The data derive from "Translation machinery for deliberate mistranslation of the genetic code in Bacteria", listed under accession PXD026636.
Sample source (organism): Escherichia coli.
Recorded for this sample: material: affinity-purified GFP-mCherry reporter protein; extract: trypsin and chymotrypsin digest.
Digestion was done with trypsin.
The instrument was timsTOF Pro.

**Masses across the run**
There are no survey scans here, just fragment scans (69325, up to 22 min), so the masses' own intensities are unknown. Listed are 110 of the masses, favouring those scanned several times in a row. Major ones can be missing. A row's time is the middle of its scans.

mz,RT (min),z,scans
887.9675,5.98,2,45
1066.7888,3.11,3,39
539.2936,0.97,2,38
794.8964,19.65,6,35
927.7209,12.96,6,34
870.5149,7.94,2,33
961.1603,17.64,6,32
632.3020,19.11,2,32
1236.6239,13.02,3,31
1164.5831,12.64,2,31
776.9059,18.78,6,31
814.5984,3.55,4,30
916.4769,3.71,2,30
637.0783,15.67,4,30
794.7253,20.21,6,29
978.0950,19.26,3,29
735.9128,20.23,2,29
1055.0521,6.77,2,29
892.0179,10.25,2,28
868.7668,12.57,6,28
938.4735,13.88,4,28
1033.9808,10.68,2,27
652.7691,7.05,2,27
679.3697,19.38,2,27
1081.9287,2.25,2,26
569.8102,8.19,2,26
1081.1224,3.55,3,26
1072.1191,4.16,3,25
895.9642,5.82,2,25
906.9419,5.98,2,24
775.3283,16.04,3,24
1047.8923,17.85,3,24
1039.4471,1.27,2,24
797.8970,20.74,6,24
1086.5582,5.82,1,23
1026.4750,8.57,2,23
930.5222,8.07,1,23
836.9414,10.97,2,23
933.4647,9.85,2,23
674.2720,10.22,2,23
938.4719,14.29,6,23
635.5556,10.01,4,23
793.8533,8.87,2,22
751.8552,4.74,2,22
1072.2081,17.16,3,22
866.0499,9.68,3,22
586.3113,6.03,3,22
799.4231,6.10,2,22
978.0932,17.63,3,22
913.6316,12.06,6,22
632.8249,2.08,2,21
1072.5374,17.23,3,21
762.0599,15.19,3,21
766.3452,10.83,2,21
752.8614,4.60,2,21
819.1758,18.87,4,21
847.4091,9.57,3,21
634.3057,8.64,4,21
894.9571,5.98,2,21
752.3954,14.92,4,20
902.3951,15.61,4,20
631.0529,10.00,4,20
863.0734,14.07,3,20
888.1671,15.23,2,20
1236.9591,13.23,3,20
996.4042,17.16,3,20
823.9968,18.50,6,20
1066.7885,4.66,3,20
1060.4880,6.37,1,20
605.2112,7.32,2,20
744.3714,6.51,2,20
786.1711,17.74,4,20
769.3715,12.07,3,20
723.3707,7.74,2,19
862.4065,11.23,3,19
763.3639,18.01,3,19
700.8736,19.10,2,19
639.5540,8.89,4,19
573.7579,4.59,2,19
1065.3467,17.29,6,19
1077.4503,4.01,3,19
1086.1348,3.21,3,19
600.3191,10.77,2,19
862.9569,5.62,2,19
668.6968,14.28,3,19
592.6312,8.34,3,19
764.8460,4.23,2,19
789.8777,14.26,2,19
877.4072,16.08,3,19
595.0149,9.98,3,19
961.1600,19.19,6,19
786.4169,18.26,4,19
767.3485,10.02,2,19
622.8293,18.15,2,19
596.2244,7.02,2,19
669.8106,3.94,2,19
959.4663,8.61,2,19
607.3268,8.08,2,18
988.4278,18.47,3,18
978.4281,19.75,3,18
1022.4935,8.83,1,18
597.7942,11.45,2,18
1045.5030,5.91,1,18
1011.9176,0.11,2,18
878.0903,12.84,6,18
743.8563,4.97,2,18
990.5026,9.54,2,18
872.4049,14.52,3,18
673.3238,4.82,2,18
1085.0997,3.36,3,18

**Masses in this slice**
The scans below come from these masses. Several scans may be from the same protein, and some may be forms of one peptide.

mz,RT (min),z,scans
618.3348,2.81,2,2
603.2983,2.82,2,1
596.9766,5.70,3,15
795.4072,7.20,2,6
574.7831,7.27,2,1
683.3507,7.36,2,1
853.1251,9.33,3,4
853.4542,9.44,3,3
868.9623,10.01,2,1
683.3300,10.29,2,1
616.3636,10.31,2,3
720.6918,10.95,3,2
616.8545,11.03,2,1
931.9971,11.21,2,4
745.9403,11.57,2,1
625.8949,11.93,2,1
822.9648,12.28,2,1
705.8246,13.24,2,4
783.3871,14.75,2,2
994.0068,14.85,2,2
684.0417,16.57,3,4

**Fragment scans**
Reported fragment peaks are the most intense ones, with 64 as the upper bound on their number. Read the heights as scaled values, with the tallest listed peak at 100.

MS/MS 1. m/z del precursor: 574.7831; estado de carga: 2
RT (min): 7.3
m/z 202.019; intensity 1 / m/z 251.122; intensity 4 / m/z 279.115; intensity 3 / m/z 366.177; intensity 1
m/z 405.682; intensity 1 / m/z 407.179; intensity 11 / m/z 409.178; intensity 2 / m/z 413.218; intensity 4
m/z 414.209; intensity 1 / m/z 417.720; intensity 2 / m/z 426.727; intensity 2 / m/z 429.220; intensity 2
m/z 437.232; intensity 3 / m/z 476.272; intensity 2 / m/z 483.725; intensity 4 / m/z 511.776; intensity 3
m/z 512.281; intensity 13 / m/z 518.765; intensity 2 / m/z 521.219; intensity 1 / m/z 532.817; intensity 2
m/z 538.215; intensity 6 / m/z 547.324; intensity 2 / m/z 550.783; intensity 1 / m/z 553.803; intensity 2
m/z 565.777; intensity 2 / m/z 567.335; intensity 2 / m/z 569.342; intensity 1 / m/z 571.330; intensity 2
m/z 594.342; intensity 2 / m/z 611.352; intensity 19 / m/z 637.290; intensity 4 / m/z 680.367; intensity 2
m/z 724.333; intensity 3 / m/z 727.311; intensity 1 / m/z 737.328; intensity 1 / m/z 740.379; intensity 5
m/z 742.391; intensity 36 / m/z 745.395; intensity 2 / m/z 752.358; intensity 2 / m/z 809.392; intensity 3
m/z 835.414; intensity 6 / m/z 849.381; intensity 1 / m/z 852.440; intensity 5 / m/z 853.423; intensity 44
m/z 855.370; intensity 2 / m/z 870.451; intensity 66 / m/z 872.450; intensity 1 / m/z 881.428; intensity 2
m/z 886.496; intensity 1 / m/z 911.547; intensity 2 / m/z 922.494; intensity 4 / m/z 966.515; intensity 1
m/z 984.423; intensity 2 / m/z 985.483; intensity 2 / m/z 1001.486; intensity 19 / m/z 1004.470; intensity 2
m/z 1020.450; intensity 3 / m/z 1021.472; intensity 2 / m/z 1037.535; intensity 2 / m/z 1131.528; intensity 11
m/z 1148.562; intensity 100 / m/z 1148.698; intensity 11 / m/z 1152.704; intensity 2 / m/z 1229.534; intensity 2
Labelled peaks: precursor at 1148.562, y7 at 870.451, y7-NH3 at 853.423, y6 at 742.391, y8 at 1001.486, y5 at 611.352, y4 at 512.281, b3 at 407.179, b4 at 538.215, y7-H2O at 852.440, a2 at 251.122, b5 at 637.290, y3 at 413.218, b2 at 279.115, precursor-H2O++ at 565.777, y7-H2O++ at 426.727, int. VEH at 366.177
Proposed sequence: FMQMVVEHK, probability 0.99
Protein: Xylose isomerase (xylA, Q7A9X4)

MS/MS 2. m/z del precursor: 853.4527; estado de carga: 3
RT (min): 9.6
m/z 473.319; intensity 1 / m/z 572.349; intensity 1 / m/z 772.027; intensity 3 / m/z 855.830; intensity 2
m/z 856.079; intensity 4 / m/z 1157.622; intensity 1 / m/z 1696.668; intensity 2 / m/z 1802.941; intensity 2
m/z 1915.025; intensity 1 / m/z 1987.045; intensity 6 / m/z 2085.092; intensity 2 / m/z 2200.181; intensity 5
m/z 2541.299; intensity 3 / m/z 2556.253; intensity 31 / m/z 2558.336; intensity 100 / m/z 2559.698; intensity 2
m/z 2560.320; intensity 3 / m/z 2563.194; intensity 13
Labelled peaks: precursor at 2558.336, y19 at 1987.045, y21 at 2200.181, y17 at 1802.941, y11-NH3 at 1157.622
Proposed sequence: NMINVALNN(+0.98)GTLQHPVKGVHTGSR, probability 0.25; else NMINVALNNGTLQHPVKGVHTGSR with an M+1 precursor, probability 0.10
Protein: Small ribosomal subunit protein uS5 (rpsE, P0A7W3), if the peptide is right

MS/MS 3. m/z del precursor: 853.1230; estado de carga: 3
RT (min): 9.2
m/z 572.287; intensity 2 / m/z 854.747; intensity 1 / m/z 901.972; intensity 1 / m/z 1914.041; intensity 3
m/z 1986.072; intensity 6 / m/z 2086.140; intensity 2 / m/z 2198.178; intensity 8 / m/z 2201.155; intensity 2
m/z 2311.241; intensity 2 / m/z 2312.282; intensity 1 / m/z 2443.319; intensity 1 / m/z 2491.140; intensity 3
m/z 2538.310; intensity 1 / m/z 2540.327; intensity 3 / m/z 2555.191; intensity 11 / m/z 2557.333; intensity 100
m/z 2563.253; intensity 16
Labelled peaks: precursor at 2557.333, y19 at 1986.072, b5 at 572.287, y22 at 2312.282, y23 at 2443.319
Proposed sequence: NMINVALNNGTLQHPVKGVHTGSR, probability 0.60
Protein: Small ribosomal subunit protein uS5 (rpsE, P0A7W3), if the peptide is right

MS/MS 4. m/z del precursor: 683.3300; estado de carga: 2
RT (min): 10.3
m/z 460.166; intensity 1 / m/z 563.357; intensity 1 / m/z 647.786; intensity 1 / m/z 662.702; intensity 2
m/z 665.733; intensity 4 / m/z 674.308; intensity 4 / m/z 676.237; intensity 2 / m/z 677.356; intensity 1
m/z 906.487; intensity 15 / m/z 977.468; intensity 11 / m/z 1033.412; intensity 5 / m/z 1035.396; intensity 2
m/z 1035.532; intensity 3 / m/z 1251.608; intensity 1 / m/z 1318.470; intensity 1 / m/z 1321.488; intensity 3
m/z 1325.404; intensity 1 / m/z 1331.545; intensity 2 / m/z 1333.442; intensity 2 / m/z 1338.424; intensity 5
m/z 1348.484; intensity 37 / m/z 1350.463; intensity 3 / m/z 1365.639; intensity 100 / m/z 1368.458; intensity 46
Labelled peaks: precursor at 1365.639, y7 at 906.487, y8 at 1035.532, b5 at 460.166, y10 at 1251.608, y4 at 563.357
Proposed sequence: GGSEEPMDLFKR, probability 0.90
Protein: Oligopeptidase A (prlC, P27298)

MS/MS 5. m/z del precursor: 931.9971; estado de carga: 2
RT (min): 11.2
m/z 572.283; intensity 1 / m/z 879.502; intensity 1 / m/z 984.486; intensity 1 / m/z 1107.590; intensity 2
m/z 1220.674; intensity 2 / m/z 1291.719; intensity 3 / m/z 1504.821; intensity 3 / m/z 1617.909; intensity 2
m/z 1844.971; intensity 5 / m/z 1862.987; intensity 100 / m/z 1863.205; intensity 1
Labelled peaks: precursor at 1862.987, y14 at 1504.821, y12 at 1291.719, y11 at 1220.674, y15 at 1617.909, y10 at 1107.590, b5 at 572.283, y8 at 879.502, b9 at 984.486
Proposed sequence: NMINVALNNGTLQHPVK, probability 0.90
Protein: Small ribosomal subunit protein uS5 (rpsE, P0A7W3)

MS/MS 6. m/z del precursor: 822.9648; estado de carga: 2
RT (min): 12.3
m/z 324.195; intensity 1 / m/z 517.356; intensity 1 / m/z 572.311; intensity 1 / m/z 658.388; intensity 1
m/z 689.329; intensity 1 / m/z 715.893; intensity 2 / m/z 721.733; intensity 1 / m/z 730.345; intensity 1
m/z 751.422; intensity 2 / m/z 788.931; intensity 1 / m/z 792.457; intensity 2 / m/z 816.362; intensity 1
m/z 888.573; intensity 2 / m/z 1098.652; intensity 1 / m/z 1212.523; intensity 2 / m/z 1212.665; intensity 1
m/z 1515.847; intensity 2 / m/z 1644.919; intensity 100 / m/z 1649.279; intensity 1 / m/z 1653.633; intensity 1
Labelled peaks: precursor at 1644.919, y11++ at 658.388
Proposed sequence: ISEIEADLEKLTRK, probability 0.60
Protein: UPF0325 protein YaeH (yaeH, P62769), if the peptide is right

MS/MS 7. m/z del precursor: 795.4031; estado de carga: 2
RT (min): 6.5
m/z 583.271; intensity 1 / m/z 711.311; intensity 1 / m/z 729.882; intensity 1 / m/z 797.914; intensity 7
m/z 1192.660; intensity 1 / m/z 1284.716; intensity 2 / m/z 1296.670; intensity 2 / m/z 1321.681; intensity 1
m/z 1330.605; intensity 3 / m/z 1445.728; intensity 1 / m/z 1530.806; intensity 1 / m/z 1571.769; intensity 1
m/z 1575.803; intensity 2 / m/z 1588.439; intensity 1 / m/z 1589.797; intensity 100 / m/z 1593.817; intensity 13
Labelled peaks: precursor at 1589.797, b11 at 1330.605, y10 at 1192.660, y12++ at 729.882, b6 at 711.311
Proposed sequence: MHELAEKNYDVIK, probability 0.90
Protein: Threonine--tRNA ligase (thrS, Q8XE27)

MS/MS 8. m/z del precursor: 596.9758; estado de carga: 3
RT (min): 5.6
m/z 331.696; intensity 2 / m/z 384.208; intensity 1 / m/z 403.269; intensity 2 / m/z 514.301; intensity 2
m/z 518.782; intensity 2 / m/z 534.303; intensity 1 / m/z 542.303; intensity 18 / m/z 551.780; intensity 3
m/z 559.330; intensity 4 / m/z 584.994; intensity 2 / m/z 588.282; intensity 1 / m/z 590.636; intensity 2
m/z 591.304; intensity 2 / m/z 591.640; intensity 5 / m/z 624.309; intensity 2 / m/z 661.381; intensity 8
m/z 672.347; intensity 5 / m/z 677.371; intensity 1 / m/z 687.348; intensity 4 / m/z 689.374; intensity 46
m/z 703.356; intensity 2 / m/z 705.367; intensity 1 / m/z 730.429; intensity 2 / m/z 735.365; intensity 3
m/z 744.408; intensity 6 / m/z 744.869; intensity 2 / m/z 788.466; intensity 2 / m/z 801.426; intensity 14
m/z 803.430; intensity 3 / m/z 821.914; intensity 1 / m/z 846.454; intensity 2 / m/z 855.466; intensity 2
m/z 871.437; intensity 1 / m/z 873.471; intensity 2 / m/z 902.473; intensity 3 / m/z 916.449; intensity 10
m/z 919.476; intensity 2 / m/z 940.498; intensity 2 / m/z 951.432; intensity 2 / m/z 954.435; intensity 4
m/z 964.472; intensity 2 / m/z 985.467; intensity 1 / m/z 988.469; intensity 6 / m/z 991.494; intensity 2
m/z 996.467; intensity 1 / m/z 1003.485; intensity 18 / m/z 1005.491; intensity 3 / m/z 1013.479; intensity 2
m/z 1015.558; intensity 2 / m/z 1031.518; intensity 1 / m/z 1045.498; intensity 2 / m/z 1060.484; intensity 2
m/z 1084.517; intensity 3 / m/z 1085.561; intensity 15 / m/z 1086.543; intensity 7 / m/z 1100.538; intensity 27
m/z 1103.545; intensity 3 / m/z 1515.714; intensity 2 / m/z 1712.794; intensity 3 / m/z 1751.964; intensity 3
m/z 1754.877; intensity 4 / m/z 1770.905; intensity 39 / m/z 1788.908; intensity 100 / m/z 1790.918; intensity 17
Labelled peaks: no assignments
Proposed sequence: not identified

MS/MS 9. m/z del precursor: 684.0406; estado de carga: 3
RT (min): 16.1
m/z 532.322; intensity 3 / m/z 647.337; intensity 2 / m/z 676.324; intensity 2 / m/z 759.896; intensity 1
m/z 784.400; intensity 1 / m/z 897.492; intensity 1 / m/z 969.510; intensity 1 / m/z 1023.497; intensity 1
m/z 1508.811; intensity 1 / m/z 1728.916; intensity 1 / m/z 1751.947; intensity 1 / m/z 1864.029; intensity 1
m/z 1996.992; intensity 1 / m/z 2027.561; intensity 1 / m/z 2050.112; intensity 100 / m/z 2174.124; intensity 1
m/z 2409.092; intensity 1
Labelled peaks: precursor at 2050.112, y4 at 532.322, y6 at 784.400, b10-NH3 at 1023.497, b14++ at 759.896, b16 at 1728.916, y7 at 897.492, y13 at 1508.811, y15 at 1751.947, b9 at 969.510
Proposed sequence: GQIKDNAIEALLHDPLFR, probability 0.90
Protein: Alternative ribosome-rescue factor A (arfA, P36675)

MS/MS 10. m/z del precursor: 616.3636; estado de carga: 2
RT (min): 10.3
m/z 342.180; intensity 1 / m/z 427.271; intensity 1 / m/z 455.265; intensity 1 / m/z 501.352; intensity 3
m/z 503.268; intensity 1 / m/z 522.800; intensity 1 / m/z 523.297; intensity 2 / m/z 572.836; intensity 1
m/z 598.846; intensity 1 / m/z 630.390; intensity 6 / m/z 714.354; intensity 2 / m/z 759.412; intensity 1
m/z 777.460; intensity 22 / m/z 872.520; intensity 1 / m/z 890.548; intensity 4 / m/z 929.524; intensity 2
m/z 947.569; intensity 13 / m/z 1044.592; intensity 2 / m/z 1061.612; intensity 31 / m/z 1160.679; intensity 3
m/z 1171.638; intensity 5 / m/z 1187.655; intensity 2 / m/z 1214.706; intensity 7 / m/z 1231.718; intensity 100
Labelled peaks: precursor at 1231.718, y9 at 1061.612, y6 at 777.460, y8 at 947.569, y5 at 630.390, y7 at 890.548, y4 at 501.352, y10 at 1160.679, b9 at 929.524, y9-NH3 at 1044.592, b7-NH3 at 714.354, b4 at 342.180, y7-H2O at 872.520, b5 at 455.265, y9-NH3++ at 522.800
Proposed sequence: AVNGLFEVVKR, probability 0.99
Protein: Oligopeptidase A (prlC, P27298)

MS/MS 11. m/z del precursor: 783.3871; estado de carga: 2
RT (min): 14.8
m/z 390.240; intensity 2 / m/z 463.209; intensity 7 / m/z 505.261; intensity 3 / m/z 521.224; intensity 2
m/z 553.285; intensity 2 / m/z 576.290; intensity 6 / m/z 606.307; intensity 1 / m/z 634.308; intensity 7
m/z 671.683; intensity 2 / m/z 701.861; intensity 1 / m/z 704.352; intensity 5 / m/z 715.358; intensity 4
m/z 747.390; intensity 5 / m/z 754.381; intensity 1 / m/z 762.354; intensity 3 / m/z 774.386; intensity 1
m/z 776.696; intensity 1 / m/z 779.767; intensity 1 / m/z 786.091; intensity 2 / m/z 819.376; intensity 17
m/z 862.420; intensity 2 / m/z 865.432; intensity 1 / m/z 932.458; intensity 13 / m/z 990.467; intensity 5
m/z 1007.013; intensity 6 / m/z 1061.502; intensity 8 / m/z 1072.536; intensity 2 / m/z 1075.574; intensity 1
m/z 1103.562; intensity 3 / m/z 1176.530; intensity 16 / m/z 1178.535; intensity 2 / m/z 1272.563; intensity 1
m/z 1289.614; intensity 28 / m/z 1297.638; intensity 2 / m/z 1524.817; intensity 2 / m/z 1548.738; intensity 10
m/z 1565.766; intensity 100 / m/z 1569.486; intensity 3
Labelled peaks: precursor at 1565.766, y10 at 1289.614, y6 at 819.376, y9 at 1176.530, y7 at 932.458, y8 at 1061.502, y3 at 463.209, b5 at 634.308, y4 at 576.290, b6 at 747.390, y5 at 704.352, b8 at 990.467, b9 at 1103.562, b4 at 505.261, b7 at 862.420, b3 at 390.240, precursor-H2O++ at 774.386, y11++ at 701.861
Proposed sequence: YIIDELDQIC(+57.02)QR, probability 0.99
Protein: UPF0325 protein YaeH (yaeH, P62769)

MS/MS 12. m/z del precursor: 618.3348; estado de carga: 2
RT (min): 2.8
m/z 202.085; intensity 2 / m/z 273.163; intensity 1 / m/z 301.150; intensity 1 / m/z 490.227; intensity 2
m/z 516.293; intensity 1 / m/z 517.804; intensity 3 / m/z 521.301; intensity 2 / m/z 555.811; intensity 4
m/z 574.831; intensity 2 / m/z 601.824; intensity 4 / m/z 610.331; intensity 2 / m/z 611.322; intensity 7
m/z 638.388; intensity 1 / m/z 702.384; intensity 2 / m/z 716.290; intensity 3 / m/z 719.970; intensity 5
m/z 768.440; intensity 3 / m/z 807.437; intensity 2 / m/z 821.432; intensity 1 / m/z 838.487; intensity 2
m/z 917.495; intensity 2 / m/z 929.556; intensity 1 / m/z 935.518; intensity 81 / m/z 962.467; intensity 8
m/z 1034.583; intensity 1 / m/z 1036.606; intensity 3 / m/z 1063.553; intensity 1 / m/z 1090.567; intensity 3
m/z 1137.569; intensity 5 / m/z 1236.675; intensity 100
Labelled peaks: y8 at 935.518, y9++ at 517.804, b2 at 202.085, int. PAELKY at 702.384, y8-H2O at 917.495, y5 at 638.388, y9 at 1034.583, b3 at 301.150, y7-NH3 at 821.432
Proposed sequence: SNVPAELKYSK, probability 0.90
Protein: Glycine cleavage system H protein (gcvH, P0A6U0)

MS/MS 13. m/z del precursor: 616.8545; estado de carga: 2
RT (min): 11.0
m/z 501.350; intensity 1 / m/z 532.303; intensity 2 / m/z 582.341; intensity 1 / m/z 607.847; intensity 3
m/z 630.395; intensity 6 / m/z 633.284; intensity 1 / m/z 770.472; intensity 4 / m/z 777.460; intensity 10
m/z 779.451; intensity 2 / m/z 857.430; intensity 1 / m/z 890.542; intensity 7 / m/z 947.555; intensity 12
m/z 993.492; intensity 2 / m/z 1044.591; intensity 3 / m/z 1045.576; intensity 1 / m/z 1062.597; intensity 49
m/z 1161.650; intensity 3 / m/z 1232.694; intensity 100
Relative to scan 10, the neutral mass is about 0.98 Da heavier. Recurring here: scan 10's y4, y5, y6, y7 and y8. Moved by the same mass: scan 10's y9 to 1062.597, y10 to 1161.650.
Labelled peaks: precursor at 1232.694, y9 at 1062.597, y8 at 947.555, y6 at 777.460, y7 at 890.542, y5 at 630.395, y10 at 1161.650, precursor-H2O++ at 607.847, y9-H2O at 1044.591, y4 at 501.350, y9-NH3 at 1045.576
Proposed sequence: AVN(+0.98)GLFEVVKR, probability 0.99
Protein: Oligopeptidase A (prlC, P27298)

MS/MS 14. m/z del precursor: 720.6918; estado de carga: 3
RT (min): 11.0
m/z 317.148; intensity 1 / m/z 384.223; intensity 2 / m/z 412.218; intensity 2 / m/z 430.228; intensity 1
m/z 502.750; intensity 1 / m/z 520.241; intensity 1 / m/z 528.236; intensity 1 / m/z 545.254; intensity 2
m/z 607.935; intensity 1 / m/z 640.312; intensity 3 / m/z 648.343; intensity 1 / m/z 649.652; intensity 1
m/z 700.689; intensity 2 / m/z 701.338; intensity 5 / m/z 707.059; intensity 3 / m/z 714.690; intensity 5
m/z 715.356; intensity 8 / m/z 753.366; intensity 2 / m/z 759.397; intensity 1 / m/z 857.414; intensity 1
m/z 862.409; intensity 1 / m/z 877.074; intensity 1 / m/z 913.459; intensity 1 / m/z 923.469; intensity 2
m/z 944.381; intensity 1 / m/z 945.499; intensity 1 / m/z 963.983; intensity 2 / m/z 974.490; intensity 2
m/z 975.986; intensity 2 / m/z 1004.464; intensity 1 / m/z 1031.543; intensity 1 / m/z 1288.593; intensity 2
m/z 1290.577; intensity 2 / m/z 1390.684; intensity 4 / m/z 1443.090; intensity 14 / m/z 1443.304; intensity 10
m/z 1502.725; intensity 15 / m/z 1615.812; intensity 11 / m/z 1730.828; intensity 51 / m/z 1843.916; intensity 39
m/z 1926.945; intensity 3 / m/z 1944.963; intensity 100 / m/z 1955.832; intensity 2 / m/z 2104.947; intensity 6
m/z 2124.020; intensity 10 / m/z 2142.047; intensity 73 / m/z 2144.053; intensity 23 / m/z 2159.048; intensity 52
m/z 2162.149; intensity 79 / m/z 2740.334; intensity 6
Labelled peaks: y17 at 1944.963, y15 at 1730.828, y16 at 1843.916, y13 at 1502.725, y14 at 1615.812, y12++ at 701.338, precursor-H2O+++ at 714.690, y17-H2O at 1926.945, b4-H2O at 412.218, y17-H2O++ at 963.983, y11 at 1288.593, b5 at 545.254, y15-NH3++ at 857.414, b3 at 317.148, b5-NH3 at 528.236, b4 at 430.228, b7 at 759.397, y16-H2O++ at 913.459
Proposed sequence: SQTIDLTLDGLSC(+57.02)GHC(+57.02)VKR, probability 0.90
Protein: Copper-exporting P-type ATPase (copA, Q8XD24)

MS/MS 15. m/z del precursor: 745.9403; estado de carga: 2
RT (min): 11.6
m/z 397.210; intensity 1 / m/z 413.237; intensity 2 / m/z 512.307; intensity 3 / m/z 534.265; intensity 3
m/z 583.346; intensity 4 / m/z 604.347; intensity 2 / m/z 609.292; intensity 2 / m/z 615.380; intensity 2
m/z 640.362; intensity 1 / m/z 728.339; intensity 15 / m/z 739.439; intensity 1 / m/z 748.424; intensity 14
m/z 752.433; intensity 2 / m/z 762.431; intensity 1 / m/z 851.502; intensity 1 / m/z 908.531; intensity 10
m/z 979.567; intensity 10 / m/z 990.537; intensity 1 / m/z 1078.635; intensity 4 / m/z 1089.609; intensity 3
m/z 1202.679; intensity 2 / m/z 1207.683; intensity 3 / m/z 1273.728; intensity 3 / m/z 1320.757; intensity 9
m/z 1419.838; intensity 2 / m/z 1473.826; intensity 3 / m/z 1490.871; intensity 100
Labelled peaks: precursor at 1490.871, y10 at 979.567, y9 at 908.531, y13 at 1320.757, y11 at 1078.635, b6 at 583.346, b5 at 512.307, b11 at 1089.609, b13 at 1273.728, y12 at 1207.683, b12 at 1202.679, b4 at 413.237, y14 at 1419.838, y6 at 615.380, y12++ at 604.347, y7 at 752.433, b7 at 640.362, b8 at 739.439, y8 at 851.502, b10 at 990.537
Proposed sequence: AVLEVAGVHNVLAKA, probability 0.99
Protein: Small ribosomal subunit protein uS5 (rpsE, P0A7W3)

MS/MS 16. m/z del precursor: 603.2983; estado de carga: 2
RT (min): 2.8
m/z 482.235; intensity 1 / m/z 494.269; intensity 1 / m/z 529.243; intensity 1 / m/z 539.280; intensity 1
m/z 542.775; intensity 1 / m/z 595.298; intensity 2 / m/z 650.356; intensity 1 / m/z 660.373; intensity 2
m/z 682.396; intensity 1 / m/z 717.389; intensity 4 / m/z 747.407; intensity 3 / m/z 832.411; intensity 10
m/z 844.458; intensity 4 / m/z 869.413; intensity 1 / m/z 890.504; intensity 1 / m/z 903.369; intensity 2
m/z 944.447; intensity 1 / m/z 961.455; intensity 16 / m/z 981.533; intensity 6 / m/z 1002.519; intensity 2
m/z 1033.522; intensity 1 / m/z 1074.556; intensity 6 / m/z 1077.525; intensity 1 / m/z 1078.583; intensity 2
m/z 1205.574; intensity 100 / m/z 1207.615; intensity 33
Labelled peaks: precursor at 1205.574, y8 at 961.455, y7 at 832.411, y9 at 1074.556, y6 at 717.389, y5 at 660.373, b8 at 903.369, y8-NH3 at 944.447
Proposed sequence: MIEDGELDKR, probability 0.99
Protein: Xylose isomerase (xylA, Q7A9X4)

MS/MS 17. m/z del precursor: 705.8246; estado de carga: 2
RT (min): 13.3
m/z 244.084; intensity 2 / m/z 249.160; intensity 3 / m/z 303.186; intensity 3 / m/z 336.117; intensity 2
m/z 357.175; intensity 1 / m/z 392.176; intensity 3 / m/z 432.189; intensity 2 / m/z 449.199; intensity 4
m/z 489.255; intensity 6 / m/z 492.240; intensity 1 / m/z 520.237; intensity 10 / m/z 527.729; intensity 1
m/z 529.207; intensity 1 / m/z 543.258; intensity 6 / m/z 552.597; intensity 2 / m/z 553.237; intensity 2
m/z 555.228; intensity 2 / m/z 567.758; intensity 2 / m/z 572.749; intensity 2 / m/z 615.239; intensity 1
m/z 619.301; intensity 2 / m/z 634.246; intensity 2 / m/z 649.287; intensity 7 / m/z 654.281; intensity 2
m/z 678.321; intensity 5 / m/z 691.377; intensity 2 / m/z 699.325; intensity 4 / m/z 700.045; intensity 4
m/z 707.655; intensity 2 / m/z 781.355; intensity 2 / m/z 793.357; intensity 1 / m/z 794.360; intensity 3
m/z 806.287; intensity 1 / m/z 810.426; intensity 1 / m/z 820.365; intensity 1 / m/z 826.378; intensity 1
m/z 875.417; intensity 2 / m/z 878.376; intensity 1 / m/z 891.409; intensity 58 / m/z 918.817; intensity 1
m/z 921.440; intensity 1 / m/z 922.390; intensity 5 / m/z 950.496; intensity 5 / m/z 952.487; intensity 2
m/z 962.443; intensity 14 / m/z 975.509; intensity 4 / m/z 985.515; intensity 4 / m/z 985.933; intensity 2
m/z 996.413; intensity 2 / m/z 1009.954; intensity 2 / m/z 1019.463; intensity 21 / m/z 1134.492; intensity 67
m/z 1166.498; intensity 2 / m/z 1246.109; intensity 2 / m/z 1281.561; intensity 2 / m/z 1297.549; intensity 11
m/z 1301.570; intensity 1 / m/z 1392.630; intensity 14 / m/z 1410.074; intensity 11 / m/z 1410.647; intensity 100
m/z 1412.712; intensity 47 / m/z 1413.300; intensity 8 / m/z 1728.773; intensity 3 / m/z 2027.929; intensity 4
Labelled peaks: y10 at 1134.492, y7 at 891.409, y9 at 1019.463, y8 at 962.443, y11 at 1297.549, b5 at 520.237, y11++ at 649.287, y4 at 489.255, b8 at 922.390, b4 at 449.199, b3 at 392.176, a2 at 249.160, y10++ at 567.758, int. YDG at 336.117, b7 at 793.357, a5 at 492.240
Proposed sequence: LYDGAWSEWGAR, probability 0.99
Protein: 3-mercaptopyruvate sulfurtransferase (sseA, P58388)

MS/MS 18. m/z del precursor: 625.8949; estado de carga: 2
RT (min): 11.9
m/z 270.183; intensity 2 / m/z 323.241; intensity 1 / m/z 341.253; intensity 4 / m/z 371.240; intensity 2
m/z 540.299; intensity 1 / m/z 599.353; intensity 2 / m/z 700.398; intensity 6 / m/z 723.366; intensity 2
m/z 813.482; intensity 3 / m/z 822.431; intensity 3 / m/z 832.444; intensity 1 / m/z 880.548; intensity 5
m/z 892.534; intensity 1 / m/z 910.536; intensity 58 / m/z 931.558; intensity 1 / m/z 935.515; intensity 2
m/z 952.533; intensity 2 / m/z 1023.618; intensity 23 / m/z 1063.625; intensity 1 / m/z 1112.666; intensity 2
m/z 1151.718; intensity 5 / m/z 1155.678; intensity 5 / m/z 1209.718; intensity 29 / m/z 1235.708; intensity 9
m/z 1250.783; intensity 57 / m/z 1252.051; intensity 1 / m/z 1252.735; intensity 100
Labelled peaks: y8 at 910.536, precursor at 1250.783, y9 at 1023.618, y6 at 700.398, y10 at 1151.718, b8 at 880.548, b3 at 341.253, y7 at 813.482, y3 at 371.240, y5 at 599.353, int. PLTLD at 540.299, b3-H2O at 323.241
Proposed sequence: VKLPLTLDPVR, probability 0.99
Protein: Large ribosomal RNA subunit accumulation protein YceD (yceD, P0AB30)

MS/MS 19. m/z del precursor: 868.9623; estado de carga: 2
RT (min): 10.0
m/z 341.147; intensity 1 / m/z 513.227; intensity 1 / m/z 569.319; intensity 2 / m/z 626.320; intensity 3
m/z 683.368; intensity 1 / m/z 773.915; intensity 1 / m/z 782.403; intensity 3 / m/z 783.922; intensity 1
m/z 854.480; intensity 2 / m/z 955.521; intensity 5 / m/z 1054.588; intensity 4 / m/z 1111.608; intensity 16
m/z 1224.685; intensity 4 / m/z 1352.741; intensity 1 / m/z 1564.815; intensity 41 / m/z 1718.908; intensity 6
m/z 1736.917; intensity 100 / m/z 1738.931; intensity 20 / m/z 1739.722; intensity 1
Labelled peaks: precursor at 1736.917, y15 at 1564.815, y11 at 1111.608, y9 at 955.521, y10 at 1054.588, y12 at 1224.685, b8 at 782.403, b6 at 626.320, y8 at 854.480, y15-H2O++ at 773.915, b5 at 513.227, y13 at 1352.741, int. PDQ at 341.147
Proposed sequence: ATPDQLGVTAVDAHTLK, probability 0.90
Protein: Periplasmic murein peptide-binding protein MppA (mppA, P77348)

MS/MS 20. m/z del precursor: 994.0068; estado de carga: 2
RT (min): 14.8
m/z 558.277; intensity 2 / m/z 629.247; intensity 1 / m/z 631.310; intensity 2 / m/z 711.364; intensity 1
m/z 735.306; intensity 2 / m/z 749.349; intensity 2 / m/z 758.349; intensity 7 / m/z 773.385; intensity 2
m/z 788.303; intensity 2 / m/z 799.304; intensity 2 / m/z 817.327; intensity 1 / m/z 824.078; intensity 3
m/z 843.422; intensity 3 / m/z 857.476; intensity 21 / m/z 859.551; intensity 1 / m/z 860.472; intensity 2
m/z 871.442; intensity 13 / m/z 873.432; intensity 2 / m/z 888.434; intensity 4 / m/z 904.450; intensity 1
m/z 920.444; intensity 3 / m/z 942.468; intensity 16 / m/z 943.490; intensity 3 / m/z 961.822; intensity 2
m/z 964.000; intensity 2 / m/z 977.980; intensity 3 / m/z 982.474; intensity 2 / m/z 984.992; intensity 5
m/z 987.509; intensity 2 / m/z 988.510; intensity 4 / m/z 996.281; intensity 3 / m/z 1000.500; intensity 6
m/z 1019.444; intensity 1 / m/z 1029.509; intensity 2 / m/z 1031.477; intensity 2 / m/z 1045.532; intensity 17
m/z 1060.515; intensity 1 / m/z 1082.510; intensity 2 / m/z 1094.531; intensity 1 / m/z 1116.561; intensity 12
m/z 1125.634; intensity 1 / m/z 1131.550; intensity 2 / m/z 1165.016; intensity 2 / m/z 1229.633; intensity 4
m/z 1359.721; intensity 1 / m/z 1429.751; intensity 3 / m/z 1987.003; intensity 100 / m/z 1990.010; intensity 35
Labelled peaks: precursor at 1987.003, y9 at 857.476, y11 at 1045.532, b9 at 942.468, b8 at 871.442, y12 at 1116.561, b7 at 758.349, precursor-H2O++ at 984.992, y10 at 988.510, y13 at 1229.633, y15 at 1429.751, b5 at 558.277
Proposed sequence: LVTDEAELAGMPESALAAAK, probability 0.90
Protein: Oligopeptidase A (prlC, P27298)

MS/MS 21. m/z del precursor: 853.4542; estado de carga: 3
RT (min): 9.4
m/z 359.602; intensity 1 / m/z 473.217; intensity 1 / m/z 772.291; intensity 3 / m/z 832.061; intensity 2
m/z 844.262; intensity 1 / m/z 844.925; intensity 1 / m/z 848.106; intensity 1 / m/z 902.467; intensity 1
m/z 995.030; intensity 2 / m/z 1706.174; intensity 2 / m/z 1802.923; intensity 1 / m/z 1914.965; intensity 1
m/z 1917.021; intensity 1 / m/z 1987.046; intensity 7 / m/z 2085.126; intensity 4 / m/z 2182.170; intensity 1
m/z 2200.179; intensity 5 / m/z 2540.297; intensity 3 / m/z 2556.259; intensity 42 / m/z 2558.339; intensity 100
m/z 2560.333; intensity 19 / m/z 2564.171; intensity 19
Labelled peaks: precursor at 2558.339, y19 at 1987.046, y21 at 2200.179, y17 at 1802.923, y21-H2O at 2182.170, b4 at 473.217
Proposed sequence: NMINVALNN(+0.98)GTLQHPVKGVHTGSR, probability 0.20; else NMINVALNNGTLQHPVKGVHTGSR with an M+1 precursor, probability 0.10
Protein: Small ribosomal subunit protein uS5 (rpsE, P0A7W3), if the peptide is right

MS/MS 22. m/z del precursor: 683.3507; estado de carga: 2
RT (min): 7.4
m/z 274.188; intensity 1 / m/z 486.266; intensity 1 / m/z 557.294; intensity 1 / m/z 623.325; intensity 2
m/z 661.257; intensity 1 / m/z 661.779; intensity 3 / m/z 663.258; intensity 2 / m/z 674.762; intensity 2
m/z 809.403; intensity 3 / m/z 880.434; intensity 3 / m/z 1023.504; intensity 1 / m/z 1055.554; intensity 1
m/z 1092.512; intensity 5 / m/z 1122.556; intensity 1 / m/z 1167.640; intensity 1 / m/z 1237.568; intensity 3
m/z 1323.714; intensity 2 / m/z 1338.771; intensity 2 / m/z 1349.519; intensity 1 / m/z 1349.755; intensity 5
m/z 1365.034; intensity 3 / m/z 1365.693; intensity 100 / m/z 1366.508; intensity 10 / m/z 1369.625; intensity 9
Labelled peaks: precursor at 1365.693, b9 at 1092.512, y6 at 809.403, b7 at 880.434, y5 at 623.325, y2 at 274.188, y4 at 486.266, b5 at 557.294, y9 at 1122.556, y8 at 1023.504
Proposed sequence: KDVDVWHPDVR, probability 0.90
Protein: Oligopeptidase A (prlC, P27298)

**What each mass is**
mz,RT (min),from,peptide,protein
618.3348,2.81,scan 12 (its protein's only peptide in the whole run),SNVPAELKYSK,gcvH (rests on one peptide)
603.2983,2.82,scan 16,MIEDGELDKR,xylA
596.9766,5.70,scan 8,no label,-
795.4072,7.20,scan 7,MHELAEKNYDVIK,thrS
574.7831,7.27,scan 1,FMQMVVEHK,xylA
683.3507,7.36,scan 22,KDVDVWHPDVR,prlC
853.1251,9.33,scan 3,NMINVALNNGTLQHPVKGVHTGSR (uncertain),"rpsE, if the peptide is right"
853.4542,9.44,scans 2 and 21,NMINVALNN(+0.98)GTLQHPVKGVHTGSR (only a guess),"rpsE, if the peptide is right"
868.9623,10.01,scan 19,ATPDQLGVTAVDAHTLK,mppA
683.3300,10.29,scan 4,GGSEEPMDLFKR,prlC
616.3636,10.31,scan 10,AVNGLFEVVKR,prlC
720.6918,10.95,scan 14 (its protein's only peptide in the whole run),SQTIDLTLDGLSC(+57.02)GHC(+57.02)VKR,copA (rests on one peptide)
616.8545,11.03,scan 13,AVN(+0.98)GLFEVVKR,prlC
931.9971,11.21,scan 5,NMINVALNNGTLQHPVK,rpsE
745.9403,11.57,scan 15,AVLEVAGVHNVLAKA,rpsE
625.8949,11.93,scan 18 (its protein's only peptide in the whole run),VKLPLTLDPVR,yceD (rests on one peptide)
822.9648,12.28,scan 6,ISEIEADLEKLTRK (uncertain),"yaeH, if the peptide is right"
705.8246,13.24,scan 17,LYDGAWSEWGAR,sseA
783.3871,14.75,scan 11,YIIDELDQIC(+57.02)QR,yaeH
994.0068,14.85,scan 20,LVTDEAELAGMPESALAAAK,prlC
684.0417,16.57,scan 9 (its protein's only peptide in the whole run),GQIKDNAIEALLHDPLFR,arfA (rests on one peptide)

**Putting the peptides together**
- Scans 1 and 16: 2 peptides of Xylose isomerase (xylA, Q7A9X4). These scans cover residues 212-220 and 373-382 of its 440 residues.
- Scans 4, 10, 13, 20 and 22: 4 peptides of Oligopeptidase A (prlC, P27298). These scans cover residues 180-199, 362-372, 382-392 and 650-661 of its 680 residues.
- Scans 5 and 15: 2 peptides of Small ribosomal subunit protein uS5 (rpsE, P0A7W3). These scans cover residues 70-86 and 113-127 of its 167 residues. Scans 2, 3 and 21 may belong here too.